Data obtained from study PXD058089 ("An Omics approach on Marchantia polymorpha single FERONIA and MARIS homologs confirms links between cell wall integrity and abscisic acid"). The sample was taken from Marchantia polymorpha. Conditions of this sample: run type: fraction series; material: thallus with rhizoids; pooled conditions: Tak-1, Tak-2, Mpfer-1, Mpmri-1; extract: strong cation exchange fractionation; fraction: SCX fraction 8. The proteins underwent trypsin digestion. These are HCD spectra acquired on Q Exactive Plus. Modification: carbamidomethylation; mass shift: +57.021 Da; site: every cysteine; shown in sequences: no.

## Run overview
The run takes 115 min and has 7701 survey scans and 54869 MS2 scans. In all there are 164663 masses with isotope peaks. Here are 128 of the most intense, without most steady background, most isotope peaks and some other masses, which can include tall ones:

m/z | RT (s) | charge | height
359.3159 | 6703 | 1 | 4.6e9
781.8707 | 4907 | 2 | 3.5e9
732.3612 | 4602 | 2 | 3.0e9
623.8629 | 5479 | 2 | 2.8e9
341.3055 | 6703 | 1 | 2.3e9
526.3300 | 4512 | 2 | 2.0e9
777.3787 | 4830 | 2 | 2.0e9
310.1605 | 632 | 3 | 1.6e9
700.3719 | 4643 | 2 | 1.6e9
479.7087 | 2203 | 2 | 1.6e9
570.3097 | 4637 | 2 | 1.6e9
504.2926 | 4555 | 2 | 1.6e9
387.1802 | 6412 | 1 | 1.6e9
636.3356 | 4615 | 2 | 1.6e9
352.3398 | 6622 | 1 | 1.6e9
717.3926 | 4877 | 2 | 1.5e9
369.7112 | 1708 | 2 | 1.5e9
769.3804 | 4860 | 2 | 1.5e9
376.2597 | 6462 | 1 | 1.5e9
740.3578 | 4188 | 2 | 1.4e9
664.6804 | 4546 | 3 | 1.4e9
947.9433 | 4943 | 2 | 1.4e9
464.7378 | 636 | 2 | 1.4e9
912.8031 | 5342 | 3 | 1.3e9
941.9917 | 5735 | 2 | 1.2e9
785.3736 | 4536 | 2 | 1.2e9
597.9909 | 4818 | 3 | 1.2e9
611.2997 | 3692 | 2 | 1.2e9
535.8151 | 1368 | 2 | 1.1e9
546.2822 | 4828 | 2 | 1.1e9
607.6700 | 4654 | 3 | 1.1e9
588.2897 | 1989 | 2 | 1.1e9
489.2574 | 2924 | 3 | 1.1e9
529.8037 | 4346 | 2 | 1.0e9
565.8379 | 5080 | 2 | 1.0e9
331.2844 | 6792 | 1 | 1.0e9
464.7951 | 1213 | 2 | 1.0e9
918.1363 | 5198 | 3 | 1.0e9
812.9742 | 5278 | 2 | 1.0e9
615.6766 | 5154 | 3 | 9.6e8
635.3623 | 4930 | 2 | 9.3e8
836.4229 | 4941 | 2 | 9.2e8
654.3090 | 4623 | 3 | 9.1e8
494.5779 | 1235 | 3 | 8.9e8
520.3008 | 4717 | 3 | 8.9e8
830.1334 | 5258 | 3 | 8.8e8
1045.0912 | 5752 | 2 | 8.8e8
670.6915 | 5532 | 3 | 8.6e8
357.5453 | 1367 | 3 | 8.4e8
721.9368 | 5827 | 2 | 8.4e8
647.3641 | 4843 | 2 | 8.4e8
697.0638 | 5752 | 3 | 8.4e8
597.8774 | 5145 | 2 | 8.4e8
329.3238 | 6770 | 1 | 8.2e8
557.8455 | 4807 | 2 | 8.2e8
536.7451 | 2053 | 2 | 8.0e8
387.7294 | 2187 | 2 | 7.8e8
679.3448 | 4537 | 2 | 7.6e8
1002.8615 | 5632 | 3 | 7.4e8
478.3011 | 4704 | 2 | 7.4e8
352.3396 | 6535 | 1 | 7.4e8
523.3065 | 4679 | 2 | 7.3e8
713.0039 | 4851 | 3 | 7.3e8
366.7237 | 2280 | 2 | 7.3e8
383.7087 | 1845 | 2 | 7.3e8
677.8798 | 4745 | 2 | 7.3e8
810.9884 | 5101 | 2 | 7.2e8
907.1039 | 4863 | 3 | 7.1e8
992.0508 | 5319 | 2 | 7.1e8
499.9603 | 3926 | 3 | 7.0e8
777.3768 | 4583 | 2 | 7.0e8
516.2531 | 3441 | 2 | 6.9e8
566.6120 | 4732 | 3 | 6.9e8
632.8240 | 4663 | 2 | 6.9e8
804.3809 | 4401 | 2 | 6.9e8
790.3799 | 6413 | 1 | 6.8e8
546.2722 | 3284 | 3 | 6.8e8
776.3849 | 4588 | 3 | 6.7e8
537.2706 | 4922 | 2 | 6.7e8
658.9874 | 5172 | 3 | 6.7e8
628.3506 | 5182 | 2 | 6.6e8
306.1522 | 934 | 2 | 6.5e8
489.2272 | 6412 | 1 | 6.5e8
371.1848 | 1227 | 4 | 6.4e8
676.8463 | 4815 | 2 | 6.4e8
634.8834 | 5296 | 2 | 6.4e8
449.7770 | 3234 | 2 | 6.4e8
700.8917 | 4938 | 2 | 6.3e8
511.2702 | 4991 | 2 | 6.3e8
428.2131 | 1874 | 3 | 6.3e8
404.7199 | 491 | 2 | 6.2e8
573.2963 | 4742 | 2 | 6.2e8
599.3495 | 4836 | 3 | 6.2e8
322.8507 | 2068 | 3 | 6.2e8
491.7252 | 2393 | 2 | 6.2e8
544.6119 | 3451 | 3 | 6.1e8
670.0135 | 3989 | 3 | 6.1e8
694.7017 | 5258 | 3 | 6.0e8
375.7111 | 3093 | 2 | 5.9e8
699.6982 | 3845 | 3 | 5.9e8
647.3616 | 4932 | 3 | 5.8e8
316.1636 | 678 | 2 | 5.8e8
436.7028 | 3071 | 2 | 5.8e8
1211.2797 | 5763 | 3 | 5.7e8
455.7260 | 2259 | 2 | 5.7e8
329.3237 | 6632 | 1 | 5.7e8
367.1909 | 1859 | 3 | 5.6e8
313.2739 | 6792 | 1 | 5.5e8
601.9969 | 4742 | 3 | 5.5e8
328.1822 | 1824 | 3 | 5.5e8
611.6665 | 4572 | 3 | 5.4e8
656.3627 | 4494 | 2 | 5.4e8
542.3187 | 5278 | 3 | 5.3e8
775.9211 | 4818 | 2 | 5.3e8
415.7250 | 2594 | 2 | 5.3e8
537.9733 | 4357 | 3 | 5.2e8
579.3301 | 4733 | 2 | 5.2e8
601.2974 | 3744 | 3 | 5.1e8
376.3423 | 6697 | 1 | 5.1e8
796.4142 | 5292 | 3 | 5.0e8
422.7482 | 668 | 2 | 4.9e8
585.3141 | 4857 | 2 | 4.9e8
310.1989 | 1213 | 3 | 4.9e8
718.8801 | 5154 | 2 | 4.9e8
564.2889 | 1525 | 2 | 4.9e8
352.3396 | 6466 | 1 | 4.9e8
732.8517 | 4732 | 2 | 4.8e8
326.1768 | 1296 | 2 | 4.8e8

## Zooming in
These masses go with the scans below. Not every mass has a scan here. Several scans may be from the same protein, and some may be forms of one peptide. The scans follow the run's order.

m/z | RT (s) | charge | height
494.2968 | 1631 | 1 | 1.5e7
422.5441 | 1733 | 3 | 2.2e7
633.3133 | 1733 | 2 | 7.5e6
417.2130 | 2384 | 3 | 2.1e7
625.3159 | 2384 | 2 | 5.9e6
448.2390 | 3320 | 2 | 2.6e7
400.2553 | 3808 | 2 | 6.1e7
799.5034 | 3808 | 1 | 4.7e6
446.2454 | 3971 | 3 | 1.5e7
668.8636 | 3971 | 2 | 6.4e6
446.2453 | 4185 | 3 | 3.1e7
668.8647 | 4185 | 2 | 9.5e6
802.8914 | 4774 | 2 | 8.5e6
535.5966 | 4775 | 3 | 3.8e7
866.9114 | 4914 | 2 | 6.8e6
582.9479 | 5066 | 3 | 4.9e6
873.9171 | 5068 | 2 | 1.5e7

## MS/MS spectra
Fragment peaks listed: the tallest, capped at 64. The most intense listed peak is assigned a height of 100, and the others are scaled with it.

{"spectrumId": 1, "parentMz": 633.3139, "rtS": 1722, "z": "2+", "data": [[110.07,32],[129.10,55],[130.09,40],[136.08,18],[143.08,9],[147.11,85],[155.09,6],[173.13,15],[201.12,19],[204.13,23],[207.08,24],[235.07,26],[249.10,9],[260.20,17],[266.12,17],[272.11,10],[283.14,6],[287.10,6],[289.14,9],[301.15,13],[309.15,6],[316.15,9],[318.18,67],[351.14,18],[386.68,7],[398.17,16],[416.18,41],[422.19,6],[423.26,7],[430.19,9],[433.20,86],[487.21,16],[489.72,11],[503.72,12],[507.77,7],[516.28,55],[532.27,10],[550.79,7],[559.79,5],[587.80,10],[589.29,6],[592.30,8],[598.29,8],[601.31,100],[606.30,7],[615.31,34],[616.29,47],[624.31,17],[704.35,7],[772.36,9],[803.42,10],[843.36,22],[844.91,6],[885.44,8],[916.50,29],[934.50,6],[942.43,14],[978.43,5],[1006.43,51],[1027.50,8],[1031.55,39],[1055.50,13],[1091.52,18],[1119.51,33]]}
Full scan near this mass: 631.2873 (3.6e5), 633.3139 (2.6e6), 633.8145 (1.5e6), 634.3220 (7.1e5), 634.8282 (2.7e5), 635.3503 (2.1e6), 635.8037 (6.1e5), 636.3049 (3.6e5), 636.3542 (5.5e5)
Interpreted peaks: 601.31: parent-CH4SO²⁺, 147.11: y1, 516.28: y8²⁺, 129.10: y1-H2O, 1006.43: b8, 130.09: y1-NH3, 1031.55: y8, 1119.51: b9, 235.07: b2, 207.08: a2, 843.36: b7, 136.08: imm. Y, 1091.52: a9, 624.31: parent-H2O²⁺, 260.20: y2, 942.43: b8-CH4SO, 503.72: b8²⁺, 772.36: internal PPREEY, 550.79: y9-H2O²⁺, 423.26: y3, 507.77: y8-NH3²⁺, 422.19: b7²⁺, 934.50: y7, 559.79: y9²⁺, 978.43: a8
Possible peptides:
- M(ox)SPPREEYIK (0.99)
From: GST N-terminal domain-containing protein (Mp_4g23710, A0AAF6BD26)

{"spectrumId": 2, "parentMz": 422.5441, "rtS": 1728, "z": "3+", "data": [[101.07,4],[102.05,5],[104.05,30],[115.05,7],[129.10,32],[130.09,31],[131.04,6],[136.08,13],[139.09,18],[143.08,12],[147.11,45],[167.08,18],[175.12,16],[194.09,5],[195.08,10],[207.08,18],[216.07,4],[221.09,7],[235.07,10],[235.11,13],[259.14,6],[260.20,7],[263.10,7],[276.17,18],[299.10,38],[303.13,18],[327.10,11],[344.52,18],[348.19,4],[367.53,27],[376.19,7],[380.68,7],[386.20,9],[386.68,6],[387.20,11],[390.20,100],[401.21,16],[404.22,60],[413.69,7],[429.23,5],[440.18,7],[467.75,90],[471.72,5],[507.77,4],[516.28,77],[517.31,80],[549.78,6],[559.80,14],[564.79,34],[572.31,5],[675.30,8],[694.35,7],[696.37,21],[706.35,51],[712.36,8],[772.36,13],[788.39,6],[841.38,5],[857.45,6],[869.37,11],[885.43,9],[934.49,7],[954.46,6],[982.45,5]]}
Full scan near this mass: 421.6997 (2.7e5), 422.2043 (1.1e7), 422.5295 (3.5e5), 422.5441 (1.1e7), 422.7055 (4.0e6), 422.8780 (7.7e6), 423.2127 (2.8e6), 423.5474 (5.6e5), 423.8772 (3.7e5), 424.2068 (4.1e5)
The same neutral mass as scan 1, at another charge and at about the same time. Recurring here: scan 1's b2, y1, y2, y7, y8²⁺ and y9²⁺.
Interpreted peaks: 467.75: y7²⁺, 516.28: y8²⁺, 147.11: y1, 129.10: y1-H2O, 130.09: y1-NH3, 104.05: imm. M, 344.52: y8³⁺, 207.08: a2, 401.21: parent-CH4SO³⁺, 559.80: y9²⁺, 772.36: internal PPREEY, 136.08: imm. Y, 235.07: b2, 675.30: internal PREEY, 260.20: y2, 934.49: y7, 788.39: internal PREEYI, 102.05: imm. E, 507.77: y8-NH3²⁺
Possible peptides:
- M(ox)SPPREEYIK (0.98)
From: GST N-terminal domain-containing protein (Mp_4g23710, A0AAF6BD26)

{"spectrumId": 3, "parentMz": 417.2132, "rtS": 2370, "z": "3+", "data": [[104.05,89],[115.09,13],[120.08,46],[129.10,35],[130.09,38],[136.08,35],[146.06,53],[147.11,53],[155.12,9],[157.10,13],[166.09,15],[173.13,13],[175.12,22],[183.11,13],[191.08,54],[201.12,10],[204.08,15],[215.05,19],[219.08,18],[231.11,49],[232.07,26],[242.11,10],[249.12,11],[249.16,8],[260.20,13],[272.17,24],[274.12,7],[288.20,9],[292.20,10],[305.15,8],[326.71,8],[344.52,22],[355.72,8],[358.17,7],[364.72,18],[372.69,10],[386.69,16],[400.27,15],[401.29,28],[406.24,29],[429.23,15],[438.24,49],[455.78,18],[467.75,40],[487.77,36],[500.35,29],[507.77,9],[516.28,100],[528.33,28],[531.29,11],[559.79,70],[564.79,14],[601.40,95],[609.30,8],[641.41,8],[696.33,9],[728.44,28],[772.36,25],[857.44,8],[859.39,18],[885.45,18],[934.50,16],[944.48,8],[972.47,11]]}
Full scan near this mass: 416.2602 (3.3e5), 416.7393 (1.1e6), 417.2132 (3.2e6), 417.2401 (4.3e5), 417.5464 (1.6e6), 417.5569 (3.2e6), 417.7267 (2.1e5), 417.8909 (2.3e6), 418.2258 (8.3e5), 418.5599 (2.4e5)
Relative to scan 2, this peptide measures about 15.99 Da lighter. Shared peaks include scan 2's y1, y2, y7, y7²⁺, y8²⁺, y8³⁺ and y9²⁺. Shifted by that mass: scan 2's b2 to 219.08.
Interpreted peaks: 516.28: y8²⁺, 104.05: imm. M, 559.79: y9²⁺, 191.08: a2, 147.11: y1, 467.75: y7²⁺, 130.09: y1-NH3, 129.10: y1-H2O, 136.08: imm. Y, 772.36: internal PPREEY, 344.52: y8³⁺, 219.08: b2, 934.50: y7, 260.20: y2, 507.77: y8-NH3²⁺, 609.30: internal PPREE
Possible peptides:
- MSPPREEYIK (0.99)
From: GST N-terminal domain-containing protein (Mp_4g23710, A0AAF6BD26)
Probable second peptide in the scan: EFVM(ox)SIQKPR/3 at m/z 417.56, with 175.12: y1, 272.17: y2, 400.27: y3, 528.33: y4, 641.41: y5, 728.44: y6

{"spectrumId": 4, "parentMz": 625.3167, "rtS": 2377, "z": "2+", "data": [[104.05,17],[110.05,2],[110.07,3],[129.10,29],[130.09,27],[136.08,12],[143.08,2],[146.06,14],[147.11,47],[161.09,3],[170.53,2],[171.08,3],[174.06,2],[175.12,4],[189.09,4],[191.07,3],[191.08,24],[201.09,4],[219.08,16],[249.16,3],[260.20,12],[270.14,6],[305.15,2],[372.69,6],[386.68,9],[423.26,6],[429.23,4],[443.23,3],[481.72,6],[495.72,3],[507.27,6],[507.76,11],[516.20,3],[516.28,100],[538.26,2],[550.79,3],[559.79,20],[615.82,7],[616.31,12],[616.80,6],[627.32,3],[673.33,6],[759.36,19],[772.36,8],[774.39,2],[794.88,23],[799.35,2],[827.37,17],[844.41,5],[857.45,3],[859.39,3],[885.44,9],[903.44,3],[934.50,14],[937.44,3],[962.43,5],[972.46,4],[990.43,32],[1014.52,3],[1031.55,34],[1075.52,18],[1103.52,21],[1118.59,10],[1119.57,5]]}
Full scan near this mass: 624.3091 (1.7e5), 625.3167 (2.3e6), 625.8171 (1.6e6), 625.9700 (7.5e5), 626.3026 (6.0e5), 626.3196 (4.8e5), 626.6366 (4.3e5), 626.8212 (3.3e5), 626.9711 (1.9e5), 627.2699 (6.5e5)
Same neutral mass as scan 3, at another charge and at about the same time. Recurring here: that scan's b2, y1, y2, y7, y8²⁺ and y9²⁺.
Interpreted peaks: 516.28: y8²⁺, 147.11: y1, 1031.55: y8, 990.43: b8, 129.10: y1-H2O, 130.09: y1-NH3, 191.08: a2, 1103.52: b9, 559.79: y9²⁺, 1075.52: a9, 104.05: imm. M, 827.37: b7, 219.08: b2, 934.50: y7, 136.08: imm. Y, 616.31: parent-H2O²⁺, 260.20: y2, 507.76: y8-NH3²⁺, 1118.59: y9, 772.36: internal PPREEY, 423.26: y3, 616.80: parent-NH3²⁺, 507.27: y8-H2O²⁺, 962.43: a8, 1014.52: y8-NH3, 550.79: y9-H2O²⁺, 495.72: b8²⁺
Possible peptides:
- MSPPREEYIK (0.99)
From: GST N-terminal domain-containing protein (Mp_4g23710, A0AAF6BD26)

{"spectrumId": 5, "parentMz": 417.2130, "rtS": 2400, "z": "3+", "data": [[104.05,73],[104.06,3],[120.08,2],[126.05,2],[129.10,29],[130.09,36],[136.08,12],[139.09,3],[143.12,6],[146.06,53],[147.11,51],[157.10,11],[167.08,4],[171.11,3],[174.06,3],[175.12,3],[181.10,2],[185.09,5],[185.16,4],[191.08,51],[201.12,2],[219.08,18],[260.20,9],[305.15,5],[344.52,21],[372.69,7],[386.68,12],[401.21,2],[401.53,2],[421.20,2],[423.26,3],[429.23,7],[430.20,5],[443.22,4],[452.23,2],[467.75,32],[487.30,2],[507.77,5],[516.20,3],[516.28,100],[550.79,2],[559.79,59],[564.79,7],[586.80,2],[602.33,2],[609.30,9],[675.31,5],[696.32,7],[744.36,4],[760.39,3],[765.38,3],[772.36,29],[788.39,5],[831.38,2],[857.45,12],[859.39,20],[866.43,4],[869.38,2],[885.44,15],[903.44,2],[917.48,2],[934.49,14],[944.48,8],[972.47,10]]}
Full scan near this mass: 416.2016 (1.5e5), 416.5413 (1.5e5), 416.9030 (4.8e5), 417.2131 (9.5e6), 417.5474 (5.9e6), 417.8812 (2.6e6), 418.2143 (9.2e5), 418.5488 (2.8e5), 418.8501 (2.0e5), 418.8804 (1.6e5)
Same precursor as scan 3. Shared peaks include that scan's b2, y1, y2, y7, y7²⁺, y8²⁺, y8³⁺ and y9²⁺.
Interpreted peaks: 516.28: y8²⁺, 104.05: imm. M, 559.79: y9²⁺, 191.08: a2, 147.11: y1, 130.09: y1-NH3, 467.75: y7²⁺, 129.10: y1-H2O, 772.36: internal PPREEY, 344.52: y8³⁺, 219.08: b2, 934.49: y7, 136.08: imm. Y, 157.10: internal SP-CO, 609.30: internal PPREE, 260.20: y2, 185.09: internal SP, 675.31: internal PREEY, 507.77: y8-NH3²⁺, 788.39: internal PREEYI, 167.08: internal SP-H2O, 423.26: y3, 550.79: y9-H2O²⁺, 917.48: y7-NH3
Possible peptides:
- MSPPREEYIK (0.99)
From: GST N-terminal domain-containing protein (Mp_4g23710, A0AAF6BD26)

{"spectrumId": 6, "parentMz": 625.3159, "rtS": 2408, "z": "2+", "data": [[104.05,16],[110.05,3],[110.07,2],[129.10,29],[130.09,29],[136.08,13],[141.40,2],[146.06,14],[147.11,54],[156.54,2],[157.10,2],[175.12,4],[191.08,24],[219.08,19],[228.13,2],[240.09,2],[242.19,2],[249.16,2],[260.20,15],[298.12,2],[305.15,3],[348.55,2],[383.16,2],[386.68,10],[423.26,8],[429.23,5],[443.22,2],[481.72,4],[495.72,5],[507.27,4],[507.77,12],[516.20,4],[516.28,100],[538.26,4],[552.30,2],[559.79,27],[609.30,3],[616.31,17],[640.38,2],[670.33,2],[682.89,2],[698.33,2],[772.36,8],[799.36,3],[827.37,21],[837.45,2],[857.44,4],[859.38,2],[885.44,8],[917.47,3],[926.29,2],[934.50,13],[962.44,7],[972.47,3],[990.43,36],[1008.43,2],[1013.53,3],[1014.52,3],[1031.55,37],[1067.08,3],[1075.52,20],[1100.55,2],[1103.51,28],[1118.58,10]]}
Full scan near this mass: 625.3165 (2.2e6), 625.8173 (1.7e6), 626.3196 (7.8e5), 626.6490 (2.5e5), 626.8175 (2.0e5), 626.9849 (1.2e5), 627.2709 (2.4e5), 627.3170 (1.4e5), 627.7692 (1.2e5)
Same neutral mass as scan 5, in a different charge state and at about the same time. Shared peaks include that scan's b2, y1, y2, y3, y7, y8²⁺ and y9²⁺.
Interpreted peaks: 516.28: y8²⁺, 147.11: y1, 1031.55: y8, 990.43: b8, 129.10: y1-H2O, 130.09: y1-NH3, 1103.51: b9, 559.79: y9²⁺, 191.08: a2, 827.37: b7, 1075.52: a9, 219.08: b2, 616.31: parent-H2O²⁺, 104.05: imm. M, 260.20: y2, 934.50: y7, 136.08: imm. Y, 507.77: y8-NH3²⁺, 1118.58: y9, 772.36: internal PPREEY, 423.26: y3, 962.44: a8, 495.72: b8²⁺, 507.27: y8-H2O²⁺, 609.30: internal PPREE, 1014.52: y8-NH3, 917.47: y7-NH3, 298.12: b3-H2O, 552.30: y4, 698.33: b6, 242.19: y2-H2O, 670.33: a6, 837.45: y6
Possible peptides:
- MSPPREEYIK (0.99)
From: GST N-terminal domain-containing protein (Mp_4g23710, A0AAF6BD26)

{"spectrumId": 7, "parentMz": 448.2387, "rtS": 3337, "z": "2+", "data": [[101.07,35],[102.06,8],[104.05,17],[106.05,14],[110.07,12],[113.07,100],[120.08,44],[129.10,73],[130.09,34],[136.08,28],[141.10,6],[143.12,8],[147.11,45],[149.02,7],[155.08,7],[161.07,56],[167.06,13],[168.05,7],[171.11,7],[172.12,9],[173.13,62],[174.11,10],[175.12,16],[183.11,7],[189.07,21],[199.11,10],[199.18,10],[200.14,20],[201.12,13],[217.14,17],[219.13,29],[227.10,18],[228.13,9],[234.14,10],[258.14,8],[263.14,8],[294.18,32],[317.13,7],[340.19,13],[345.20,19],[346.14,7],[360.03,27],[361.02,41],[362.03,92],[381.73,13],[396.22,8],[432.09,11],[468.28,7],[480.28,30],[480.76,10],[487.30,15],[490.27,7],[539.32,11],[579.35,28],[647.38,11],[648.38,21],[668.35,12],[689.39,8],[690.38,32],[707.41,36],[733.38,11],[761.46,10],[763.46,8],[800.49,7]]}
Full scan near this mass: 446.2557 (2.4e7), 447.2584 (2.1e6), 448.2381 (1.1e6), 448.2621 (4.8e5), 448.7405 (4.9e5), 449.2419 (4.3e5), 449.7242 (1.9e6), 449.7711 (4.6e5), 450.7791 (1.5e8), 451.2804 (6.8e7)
Interpreted peaks: 129.10: y1-H2O, 161.07: a2, 147.11: y1, 120.08: imm. F, 707.41: y6, 101.07: imm. Q, 130.09: y1-NH3, 690.38: y6-NH3, 294.18: y2, 480.28: y4, 579.35: y5, 189.07: b2, 345.20: y6-H2O²⁺, 104.05: imm. M, 689.39: y6-H2O, 317.13: b3
Possible peptides:
- GMQVSVFK (0.99)
From: GST N-terminal domain-containing protein (Mp_4g23710, A0AAF6BD26)

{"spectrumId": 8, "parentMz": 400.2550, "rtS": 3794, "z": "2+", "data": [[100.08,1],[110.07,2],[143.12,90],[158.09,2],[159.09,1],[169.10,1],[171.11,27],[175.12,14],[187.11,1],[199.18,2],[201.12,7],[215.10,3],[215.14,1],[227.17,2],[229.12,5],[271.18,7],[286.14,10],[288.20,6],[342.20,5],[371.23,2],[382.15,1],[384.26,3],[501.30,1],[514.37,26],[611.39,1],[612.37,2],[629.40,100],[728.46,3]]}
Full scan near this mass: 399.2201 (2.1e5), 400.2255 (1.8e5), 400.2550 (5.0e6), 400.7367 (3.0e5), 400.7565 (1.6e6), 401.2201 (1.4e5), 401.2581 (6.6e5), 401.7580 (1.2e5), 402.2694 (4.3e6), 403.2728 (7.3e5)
Interpreted peaks: 629.40: y5, 143.12: a2, 171.11: b2, 514.37: y4, 175.12: y1, 286.14: b3, 201.12: internal DI-CO, 271.18: y2-NH3, 288.20: y2, 229.12: internal DI, 342.20: internal DIL, 728.46: y6, 384.26: y3-NH3, 215.10: internal VD, 227.17: internal IL, 199.18: internal IL-CO, 158.09: y1-NH3, 612.37: y5-NH3, 611.39: y5-H2O, 187.11: internal VD-CO
Possible peptides:
- AVDILLR (0.98)
From: GST N-terminal domain-containing protein (Mp_4g23710, A0AAF6BD26)

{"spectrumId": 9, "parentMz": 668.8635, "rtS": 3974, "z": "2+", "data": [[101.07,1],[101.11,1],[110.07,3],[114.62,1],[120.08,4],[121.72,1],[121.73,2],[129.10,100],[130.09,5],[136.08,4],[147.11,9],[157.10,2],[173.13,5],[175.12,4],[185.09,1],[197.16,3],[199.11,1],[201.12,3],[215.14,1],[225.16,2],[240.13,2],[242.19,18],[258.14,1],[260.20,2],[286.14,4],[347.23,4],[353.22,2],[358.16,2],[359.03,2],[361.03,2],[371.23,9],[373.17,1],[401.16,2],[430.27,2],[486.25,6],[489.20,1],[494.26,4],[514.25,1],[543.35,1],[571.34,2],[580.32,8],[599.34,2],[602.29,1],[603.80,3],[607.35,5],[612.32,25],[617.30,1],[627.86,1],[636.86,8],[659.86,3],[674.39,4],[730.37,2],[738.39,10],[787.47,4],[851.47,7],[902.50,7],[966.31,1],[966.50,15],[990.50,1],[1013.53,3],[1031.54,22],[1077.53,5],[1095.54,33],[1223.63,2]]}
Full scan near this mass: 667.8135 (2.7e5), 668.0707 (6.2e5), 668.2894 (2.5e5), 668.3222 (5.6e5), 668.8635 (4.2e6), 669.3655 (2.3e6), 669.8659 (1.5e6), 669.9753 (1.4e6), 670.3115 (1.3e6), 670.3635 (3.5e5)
Interpreted peaks: 129.10: y1-H2O, 1095.54: y9, 612.32: y10²⁺, 1031.54: y9-CH4SO, 242.19: b2, 966.50: y8, 738.39: y6, 371.23: b3, 147.11: y1, 636.86: parent-CH4SO²⁺, 580.32: y10-CH4SO²⁺, 902.50: y8-CH4SO, 851.47: y7, 486.25: b4, 1077.53: b9, 173.13: internal SL-CO, 607.35: y5, 130.09: y1-NH3, 347.23: y3, 494.26: y4, 787.47: y7-CH4SO, 674.39: y6-CH4SO, 603.80: y10-NH3²⁺, 201.12: internal SL, 659.86: parent-H2O²⁺, 1013.53: b9-CH4SO, 430.27: y4-CH4SO, 225.16: b2-NH3, 240.13: internal KE-H2O, 1223.63: y10, 599.34: b5, 260.20: y2, 358.16: internal EDI, 571.34: a5, 730.37: b6, 353.22: b3-H2O, 543.35: y5-CH4SO, 373.17: internal KED, 990.50: b8, 489.20: internal EDIM, 258.14: internal KE, 101.11: imm. K
Possible peptides:
- LKEDIMLM(ox)SLK (0.99)
From: GST N-terminal domain-containing protein (Mp_4g23710, A0AAF6BD26)

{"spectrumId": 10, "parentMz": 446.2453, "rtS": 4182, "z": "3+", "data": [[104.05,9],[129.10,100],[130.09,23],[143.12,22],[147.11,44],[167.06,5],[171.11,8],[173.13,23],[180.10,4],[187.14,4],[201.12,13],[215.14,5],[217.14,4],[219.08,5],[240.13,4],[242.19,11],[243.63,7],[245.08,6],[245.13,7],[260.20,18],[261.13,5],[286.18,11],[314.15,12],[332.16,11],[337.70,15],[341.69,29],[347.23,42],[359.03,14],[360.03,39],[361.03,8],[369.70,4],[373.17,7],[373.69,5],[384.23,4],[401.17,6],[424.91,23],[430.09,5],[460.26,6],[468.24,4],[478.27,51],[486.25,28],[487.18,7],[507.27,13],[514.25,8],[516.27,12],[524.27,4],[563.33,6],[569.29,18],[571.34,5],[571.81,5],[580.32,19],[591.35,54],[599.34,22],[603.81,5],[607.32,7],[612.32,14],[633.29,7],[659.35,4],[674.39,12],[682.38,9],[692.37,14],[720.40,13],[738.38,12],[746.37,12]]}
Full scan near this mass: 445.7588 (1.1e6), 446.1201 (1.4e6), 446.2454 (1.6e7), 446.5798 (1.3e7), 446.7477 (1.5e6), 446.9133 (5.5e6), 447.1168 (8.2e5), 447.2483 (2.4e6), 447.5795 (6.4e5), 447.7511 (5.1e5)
Same neutral mass as scan 9, in a different charge state, but 3 min later. A modification may sit on another residue here, which would move the fragments between the two sites. Shared peaks include scan 9's b2, b4, b5, y1, y2, y3, y6 and y10²⁺.
Interpreted peaks: 129.10: y1-H2O, 591.35: y5, 478.27: y4, 147.11: y1, 347.23: y3, 486.25: b4, 424.91: parent-CH4SO³⁺, 130.09: y1-NH3, 599.34: b5, 580.32: y10-CH4SO²⁺, 260.20: y2, 337.70: y6-CH4SO²⁺, 612.32: y10²⁺, 674.39: y6-CH4SO, 314.15: internal LMS-H2O, 738.38: y6, 746.37: b6, 332.16: internal LMS, 242.19: b2, 682.38: b6-CH4SO, 104.05: imm. M, 373.17: internal KED, 243.63: b4²⁺, 460.26: y4-H2O, 373.69: b6²⁺, 571.34: a5, 603.81: y10-NH3²⁺, 369.70: y6²⁺, 468.24: b4-H2O
Possible peptides:
- LKEDIM(ox)LMSLK (0.99)
From: GST N-terminal domain-containing protein (Mp_4g23710, A0AAF6BD26)

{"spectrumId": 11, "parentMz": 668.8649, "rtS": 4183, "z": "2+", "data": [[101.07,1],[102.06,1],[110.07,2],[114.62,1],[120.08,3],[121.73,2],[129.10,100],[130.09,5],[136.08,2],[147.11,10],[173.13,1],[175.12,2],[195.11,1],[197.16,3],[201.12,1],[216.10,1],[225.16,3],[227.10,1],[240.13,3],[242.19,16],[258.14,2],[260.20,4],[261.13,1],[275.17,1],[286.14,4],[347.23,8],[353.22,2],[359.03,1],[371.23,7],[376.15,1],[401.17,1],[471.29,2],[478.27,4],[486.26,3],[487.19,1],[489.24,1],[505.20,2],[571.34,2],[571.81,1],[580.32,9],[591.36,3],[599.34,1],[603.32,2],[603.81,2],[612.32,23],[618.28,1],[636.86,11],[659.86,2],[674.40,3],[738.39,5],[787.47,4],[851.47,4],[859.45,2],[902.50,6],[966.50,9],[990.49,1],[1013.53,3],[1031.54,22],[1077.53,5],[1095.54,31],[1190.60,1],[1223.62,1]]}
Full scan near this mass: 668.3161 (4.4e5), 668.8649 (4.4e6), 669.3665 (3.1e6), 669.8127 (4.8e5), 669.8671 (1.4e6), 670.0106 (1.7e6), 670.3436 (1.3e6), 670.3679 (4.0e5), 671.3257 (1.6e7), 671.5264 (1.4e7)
Same neutral mass as scan 10, in a different charge state and at about the same time. Shared peaks include that scan's b5, y1, y2, y3, y4, y5, y6 and y10²⁺.
Interpreted peaks: 129.10: y1-H2O, 1095.54: y9, 612.32: y10²⁺, 1031.54: y9-CH4SO, 242.19: b2, 636.86: parent-CH4SO²⁺, 147.11: y1, 580.32: y10-CH4SO²⁺, 966.50: y8, 347.23: y3, 371.23: b3, 902.50: y8-CH4SO, 1077.53: b9, 738.39: y6, 130.09: y1-NH3, 478.27: y4, 851.47: y7, 787.47: y7-CH4SO, 260.20: y2, 486.26: b4, 240.13: internal KE-H2O, 1013.53: b9-CH4SO, 591.36: y5, 225.16: b2-NH3, 603.81: y10-NH3²⁺, 659.86: parent-H2O²⁺, 258.14: internal KE, 571.34: a5, 353.22: b3-H2O, 859.45: b7, 603.32: y10-H2O²⁺, 505.20: internal EDIM(ox), 990.49: b8, 489.24: internal DIM(ox)L, 173.13: internal SL-CO, 599.34: b5, 102.06: imm. E, 1190.60: b10, 376.15: internal DIM(ox), 201.12: internal SL, 261.13: internal IM(ox)
Possible peptides:
- LKEDIM(ox)LMSLK (0.99)
From: GST N-terminal domain-containing protein (Mp_4g23710, A0AAF6BD26)

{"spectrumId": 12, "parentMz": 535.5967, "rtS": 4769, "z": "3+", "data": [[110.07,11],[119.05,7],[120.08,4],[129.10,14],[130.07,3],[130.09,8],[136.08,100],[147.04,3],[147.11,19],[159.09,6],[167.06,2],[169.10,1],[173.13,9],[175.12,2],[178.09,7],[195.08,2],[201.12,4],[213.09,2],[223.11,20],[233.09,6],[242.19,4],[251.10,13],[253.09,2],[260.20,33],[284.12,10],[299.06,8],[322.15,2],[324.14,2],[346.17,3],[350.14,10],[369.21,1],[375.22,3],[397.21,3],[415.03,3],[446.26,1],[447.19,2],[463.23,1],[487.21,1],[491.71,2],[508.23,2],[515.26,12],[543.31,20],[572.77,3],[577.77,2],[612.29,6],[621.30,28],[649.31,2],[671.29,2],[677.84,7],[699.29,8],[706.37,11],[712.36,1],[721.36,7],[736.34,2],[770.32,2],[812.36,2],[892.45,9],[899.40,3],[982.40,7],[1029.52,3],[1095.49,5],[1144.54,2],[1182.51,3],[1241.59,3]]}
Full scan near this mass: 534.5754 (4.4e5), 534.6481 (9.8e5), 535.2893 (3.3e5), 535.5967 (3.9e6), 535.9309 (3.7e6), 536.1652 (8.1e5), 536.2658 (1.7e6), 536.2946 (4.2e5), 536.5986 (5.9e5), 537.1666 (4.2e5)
Interpreted peaks: 136.08: imm. Y, 260.20: y2, 621.30: y10²⁺, 223.11: a2, 543.31: y5, 147.11: y1, 129.10: y1-H2O, 251.10: b2, 515.26: y8²⁺, 706.37: y6, 110.07: imm. H, 284.12: internal PAD, 350.14: internal PDH, 173.13: internal SL-CO, 892.45: y7, 699.29: internal PDHWY, 130.09: y1-NH3, 677.84: y11²⁺, 721.36: y12²⁺, 612.29: y10-H2O²⁺, 159.09: imm. W, 233.09: b2-H2O, 201.12: internal SL, 242.19: y2-H2O, 572.77: y9²⁺, 375.22: y3, 346.17: b3-H2O, 899.40: b7, 397.21: internal PADL, 1029.52: y8, 1241.59: y10, 324.14: internal HW, 253.09: internal DH, 213.09: internal PD, 1144.54: y9, 447.19: internal YPAD, 712.36: y12-H2O²⁺, 169.10: internal PA, 463.23: internal LPDH, 446.26: y4, 487.21: internal HWY
Possible peptides:
- YSLPDHWYPADLK (0.99)
From: GST N-terminal domain-containing protein (Mp_4g23710, A0AAF6BD26)

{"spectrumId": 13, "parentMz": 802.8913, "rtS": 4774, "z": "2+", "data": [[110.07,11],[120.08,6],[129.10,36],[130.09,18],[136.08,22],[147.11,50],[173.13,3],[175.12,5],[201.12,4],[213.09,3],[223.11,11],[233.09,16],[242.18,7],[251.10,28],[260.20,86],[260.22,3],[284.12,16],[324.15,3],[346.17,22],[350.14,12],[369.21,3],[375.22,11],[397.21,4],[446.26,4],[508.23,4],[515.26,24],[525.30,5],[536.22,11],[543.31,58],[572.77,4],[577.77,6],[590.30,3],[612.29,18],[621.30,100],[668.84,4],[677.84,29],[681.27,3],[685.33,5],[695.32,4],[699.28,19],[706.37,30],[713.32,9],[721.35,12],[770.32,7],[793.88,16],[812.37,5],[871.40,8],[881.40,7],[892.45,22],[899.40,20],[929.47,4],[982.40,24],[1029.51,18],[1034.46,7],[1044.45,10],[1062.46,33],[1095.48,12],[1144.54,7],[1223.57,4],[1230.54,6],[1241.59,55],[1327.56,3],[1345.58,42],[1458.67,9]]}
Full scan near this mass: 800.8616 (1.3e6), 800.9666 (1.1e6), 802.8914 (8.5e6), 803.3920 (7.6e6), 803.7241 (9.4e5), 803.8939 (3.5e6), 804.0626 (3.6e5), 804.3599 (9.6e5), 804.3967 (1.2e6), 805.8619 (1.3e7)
The same neutral mass as scan 12, at another charge and at about the same time. Shared peaks include that scan's y8, y8²⁺, y9, y9²⁺, y10, y10²⁺, y11²⁺ and y12²⁺.
Interpreted peaks: 621.30: y10²⁺, 260.20: y2, 543.31: y5, 1241.59: y10, 147.11: y1, 1345.58: b11, 129.10: y1-H2O, 1062.46: b8, 706.37: y6, 677.84: y11²⁺, 251.10: b2, 515.26: y8²⁺, 892.45: y7, 346.17: b3-H2O, 136.08: imm. Y, 899.40: b7, 699.28: internal PDHWY, 1029.51: y8, 612.29: y10-H2O²⁺, 130.09: y1-NH3, 233.09: b2-H2O, 793.88: parent-H2O²⁺, 284.12: internal PAD, 350.14: internal PDH, 721.35: y12²⁺, 536.22: internal PDHW, 375.22: y3, 223.11: a2, 110.07: imm. H, 1044.45: b8-H2O, 1458.67: b12, 713.32: b6, 1144.54: y9, 1034.46: a8, 242.18: y2-H2O, 1230.54: b10, 685.33: a6, 525.30: y5-H2O, 397.21: internal PADL, 668.84: y11-H2O²⁺, 1223.57: y10-H2O, 695.32: b6-H2O, 201.12: internal SL, 446.26: y4, 572.77: y9²⁺, 324.15: internal HW, 1327.56: b11-H2O, 213.09: internal PD, 173.13: internal SL-CO
Possible peptides:
- YSLPDHWYPADLK (0.99)
From: GST N-terminal domain-containing protein (Mp_4g23710, A0AAF6BD26)

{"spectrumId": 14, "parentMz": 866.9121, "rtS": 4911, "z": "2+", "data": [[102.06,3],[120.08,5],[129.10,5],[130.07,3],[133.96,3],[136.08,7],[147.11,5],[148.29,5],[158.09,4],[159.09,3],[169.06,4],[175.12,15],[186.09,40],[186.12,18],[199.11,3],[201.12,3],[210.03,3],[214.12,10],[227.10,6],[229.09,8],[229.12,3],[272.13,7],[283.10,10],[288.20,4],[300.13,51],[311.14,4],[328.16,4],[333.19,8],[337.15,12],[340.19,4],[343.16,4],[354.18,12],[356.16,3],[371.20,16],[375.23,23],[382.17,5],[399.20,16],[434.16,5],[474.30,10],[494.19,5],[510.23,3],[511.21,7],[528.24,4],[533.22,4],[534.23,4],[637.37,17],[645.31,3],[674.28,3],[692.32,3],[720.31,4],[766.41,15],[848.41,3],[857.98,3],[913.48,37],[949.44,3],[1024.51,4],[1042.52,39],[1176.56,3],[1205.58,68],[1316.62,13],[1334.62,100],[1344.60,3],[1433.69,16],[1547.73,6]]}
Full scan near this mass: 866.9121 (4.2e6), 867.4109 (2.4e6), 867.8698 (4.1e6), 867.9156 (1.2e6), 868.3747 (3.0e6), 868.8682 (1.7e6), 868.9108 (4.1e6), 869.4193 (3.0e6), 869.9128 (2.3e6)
Interpreted peaks: 1334.62: y10, 1205.58: y9, 300.13: b3, 186.09: b2, 1042.52: y8, 913.48: y7, 375.23: y3, 186.12: internal NV-CO, 637.37: y5, 371.20: a4, 1433.69: y11, 399.20: b4, 175.12: y1, 766.41: y6, 1316.62: y10-H2O, 214.12: internal NV, 283.10: b3-NH3, 474.30: y4, 229.09: internal NN, 511.21: b5-NH3, 136.08: imm. Y, 272.13: a3, 1547.73: y12, 382.17: b4-NH3, 120.08: imm. F, 169.06: b2-NH3, 528.24: b5, 343.16: internal NVE, 288.20: y2, 1024.51: y8-H2O, 328.16: internal NNV, 158.09: a2, 229.12: internal VE, 201.12: internal SL, 102.06: imm. E, 510.23: b5-H2O, 674.28: b6-NH3
Possible peptides:
- ANNVEYEFEYVSLR (0.99)
From: a variant or close relative of GST N-terminal domain-containing protein (Mp_4g23710, A0AAF6BD26)

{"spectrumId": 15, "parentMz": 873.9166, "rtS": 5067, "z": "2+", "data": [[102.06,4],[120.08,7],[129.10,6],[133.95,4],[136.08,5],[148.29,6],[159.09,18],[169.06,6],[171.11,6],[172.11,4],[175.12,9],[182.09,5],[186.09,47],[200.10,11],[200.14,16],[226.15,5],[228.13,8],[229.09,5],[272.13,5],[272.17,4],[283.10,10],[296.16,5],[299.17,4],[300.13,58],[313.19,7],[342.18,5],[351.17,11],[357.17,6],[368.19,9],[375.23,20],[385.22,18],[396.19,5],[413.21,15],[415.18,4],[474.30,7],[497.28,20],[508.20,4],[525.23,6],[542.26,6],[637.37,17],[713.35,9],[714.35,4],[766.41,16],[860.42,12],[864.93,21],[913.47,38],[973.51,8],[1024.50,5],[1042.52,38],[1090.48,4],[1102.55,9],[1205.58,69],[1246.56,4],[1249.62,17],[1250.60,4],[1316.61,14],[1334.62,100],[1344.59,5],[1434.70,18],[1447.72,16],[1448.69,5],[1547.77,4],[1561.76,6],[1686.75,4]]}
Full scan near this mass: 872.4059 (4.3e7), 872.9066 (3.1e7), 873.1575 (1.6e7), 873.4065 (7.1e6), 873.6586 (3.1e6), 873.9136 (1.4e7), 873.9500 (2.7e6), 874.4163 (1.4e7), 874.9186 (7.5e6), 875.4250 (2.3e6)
Interpreted peaks: 1334.62: y10, 1205.58: y9, 300.13: b3, 186.09: b2, 913.47: y7, 1042.52: y8, 375.23: y3, 385.22: a4, 637.37: y5, 1447.72: y11, 200.14: internal NI-CO, 766.41: y6, 413.21: b4, 1316.61: y10-H2O, 283.10: b3-NH3, 175.12: y1, 228.13: internal NI, 120.08: imm. F, 474.30: y4, 169.06: b2-NH3, 357.17: internal NIE, 1561.76: y12, 525.23: b5-NH3, 542.26: b5, 229.09: internal NN, 342.18: internal NNI, 396.19: b4-NH3, 136.08: imm. Y, 272.13: a3, 102.06: imm. E
Possible peptides:
- ANNIEYEFEYVSLR (0.99)
From: GST N-terminal domain-containing protein (Mp_4g23710, A0AAF6BD26)
Probable second peptide in the scan: QAIGQFELFTDGPAPR/2 at m/z 873.95, with 200.10: b2, 272.17: y2, 313.19: b3, 497.28: y5, 713.35: y7, 860.42: y8, 973.51: y9, 1102.55: y10, 1249.62: y11, 1250.60: b11, 1434.70: y13

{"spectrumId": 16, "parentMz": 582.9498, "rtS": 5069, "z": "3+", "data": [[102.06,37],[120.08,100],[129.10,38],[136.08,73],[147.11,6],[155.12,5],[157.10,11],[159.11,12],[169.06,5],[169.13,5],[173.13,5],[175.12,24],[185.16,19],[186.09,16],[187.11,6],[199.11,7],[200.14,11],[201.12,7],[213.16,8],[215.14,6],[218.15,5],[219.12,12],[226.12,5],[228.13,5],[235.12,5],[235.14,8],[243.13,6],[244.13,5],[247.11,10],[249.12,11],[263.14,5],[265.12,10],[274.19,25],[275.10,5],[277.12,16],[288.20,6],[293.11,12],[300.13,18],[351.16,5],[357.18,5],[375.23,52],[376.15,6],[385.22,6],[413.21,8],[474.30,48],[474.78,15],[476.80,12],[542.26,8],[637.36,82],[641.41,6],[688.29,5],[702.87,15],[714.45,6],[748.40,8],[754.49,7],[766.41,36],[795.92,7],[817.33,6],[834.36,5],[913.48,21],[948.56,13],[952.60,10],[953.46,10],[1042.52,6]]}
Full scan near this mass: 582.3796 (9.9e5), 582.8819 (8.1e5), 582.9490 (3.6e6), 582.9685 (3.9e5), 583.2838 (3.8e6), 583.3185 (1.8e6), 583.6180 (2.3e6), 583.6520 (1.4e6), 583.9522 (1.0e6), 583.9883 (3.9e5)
Same neutral mass as scan 15, in a different charge state and at about the same time. Recurring here: scan 15's b5, y1, y3, y4, y5, y6, y7 and y8.
Interpreted peaks: 120.08: imm. F, 637.36: y5, 136.08: imm. Y, 375.23: y3, 474.30: y4, 102.06: imm. E, 766.41: y6, 175.12: y1, 913.48: y7, 300.13: b3, 277.12: internal EF, 186.09: b2, 293.11: internal EY, 159.11: internal VS-CO, 249.12: internal EF-CO, 200.14: internal NI-CO, 265.12: internal EY-CO, 748.40: y6-H2O, 235.14: internal YV-CO, 542.26: b5, 413.21: b4, 201.12: internal SL, 187.11: internal VS, 385.22: a4, 288.20: y2, 243.13: internal IE, 215.14: internal IE-CO, 1042.52: y8, 817.33: b7-NH3, 275.10: internal EY-H2O, 357.18: internal NIE, 834.36: b7, 228.13: internal NI, 173.13: internal SL-CO, 263.14: internal YV, 688.29: b6-NH3, 169.06: b2-NH3
Possible peptides:
- ANNIEYEFEYVSLR (0.99)
From: GST N-terminal domain-containing protein (Mp_4g23710, A0AAF6BD26)

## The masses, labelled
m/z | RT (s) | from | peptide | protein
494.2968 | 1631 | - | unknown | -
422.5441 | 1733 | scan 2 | M(ox)SPPREEYIK | GST N-terminal domain-containing protein (A0AAF6BD26)
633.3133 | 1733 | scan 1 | M(ox)SPPREEYIK | GST N-terminal domain-containing protein (A0AAF6BD26)
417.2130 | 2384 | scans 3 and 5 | MSPPREEYIK | GST N-terminal domain-containing protein (A0AAF6BD26)
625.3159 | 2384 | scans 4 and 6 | MSPPREEYIK | GST N-terminal domain-containing protein (A0AAF6BD26)
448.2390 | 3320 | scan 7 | GMQVSVFK | GST N-terminal domain-containing protein (A0AAF6BD26)
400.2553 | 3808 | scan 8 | AVDILLR | GST N-terminal domain-containing protein (A0AAF6BD26)
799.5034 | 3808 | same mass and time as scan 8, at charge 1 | AVDILLR | GST N-terminal domain-containing protein (A0AAF6BD26)
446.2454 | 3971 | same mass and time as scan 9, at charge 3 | LKEDIMLM(ox)SLK | GST N-terminal domain-containing protein (A0AAF6BD26)
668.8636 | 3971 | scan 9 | LKEDIMLM(ox)SLK | GST N-terminal domain-containing protein (A0AAF6BD26)
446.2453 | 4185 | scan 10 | LKEDIM(ox)LMSLK | GST N-terminal domain-containing protein (A0AAF6BD26)
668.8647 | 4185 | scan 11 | LKEDIM(ox)LMSLK | GST N-terminal domain-containing protein (A0AAF6BD26)
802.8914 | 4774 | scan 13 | YSLPDHWYPADLK | GST N-terminal domain-containing protein (A0AAF6BD26)
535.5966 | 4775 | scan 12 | YSLPDHWYPADLK | GST N-terminal domain-containing protein (A0AAF6BD26)
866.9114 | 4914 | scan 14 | ANNVEYEFEYVSLR | a variant or close relative of GST N-terminal domain-containing protein (A0AAF6BD26)
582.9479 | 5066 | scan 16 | ANNIEYEFEYVSLR | GST N-terminal domain-containing protein (A0AAF6BD26)
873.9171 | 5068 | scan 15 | ANNIEYEFEYVSLR | GST N-terminal domain-containing protein (A0AAF6BD26)

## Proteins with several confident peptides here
- Scans 1, 2, 3, 4, 5, 6, 7, 8, 9, 10, 11, 12, 13, 14, 15 and 16: 7 peptides of GST N-terminal domain-containing protein (Mp_4g23710, A0AAF6BD26) or of its close relatives.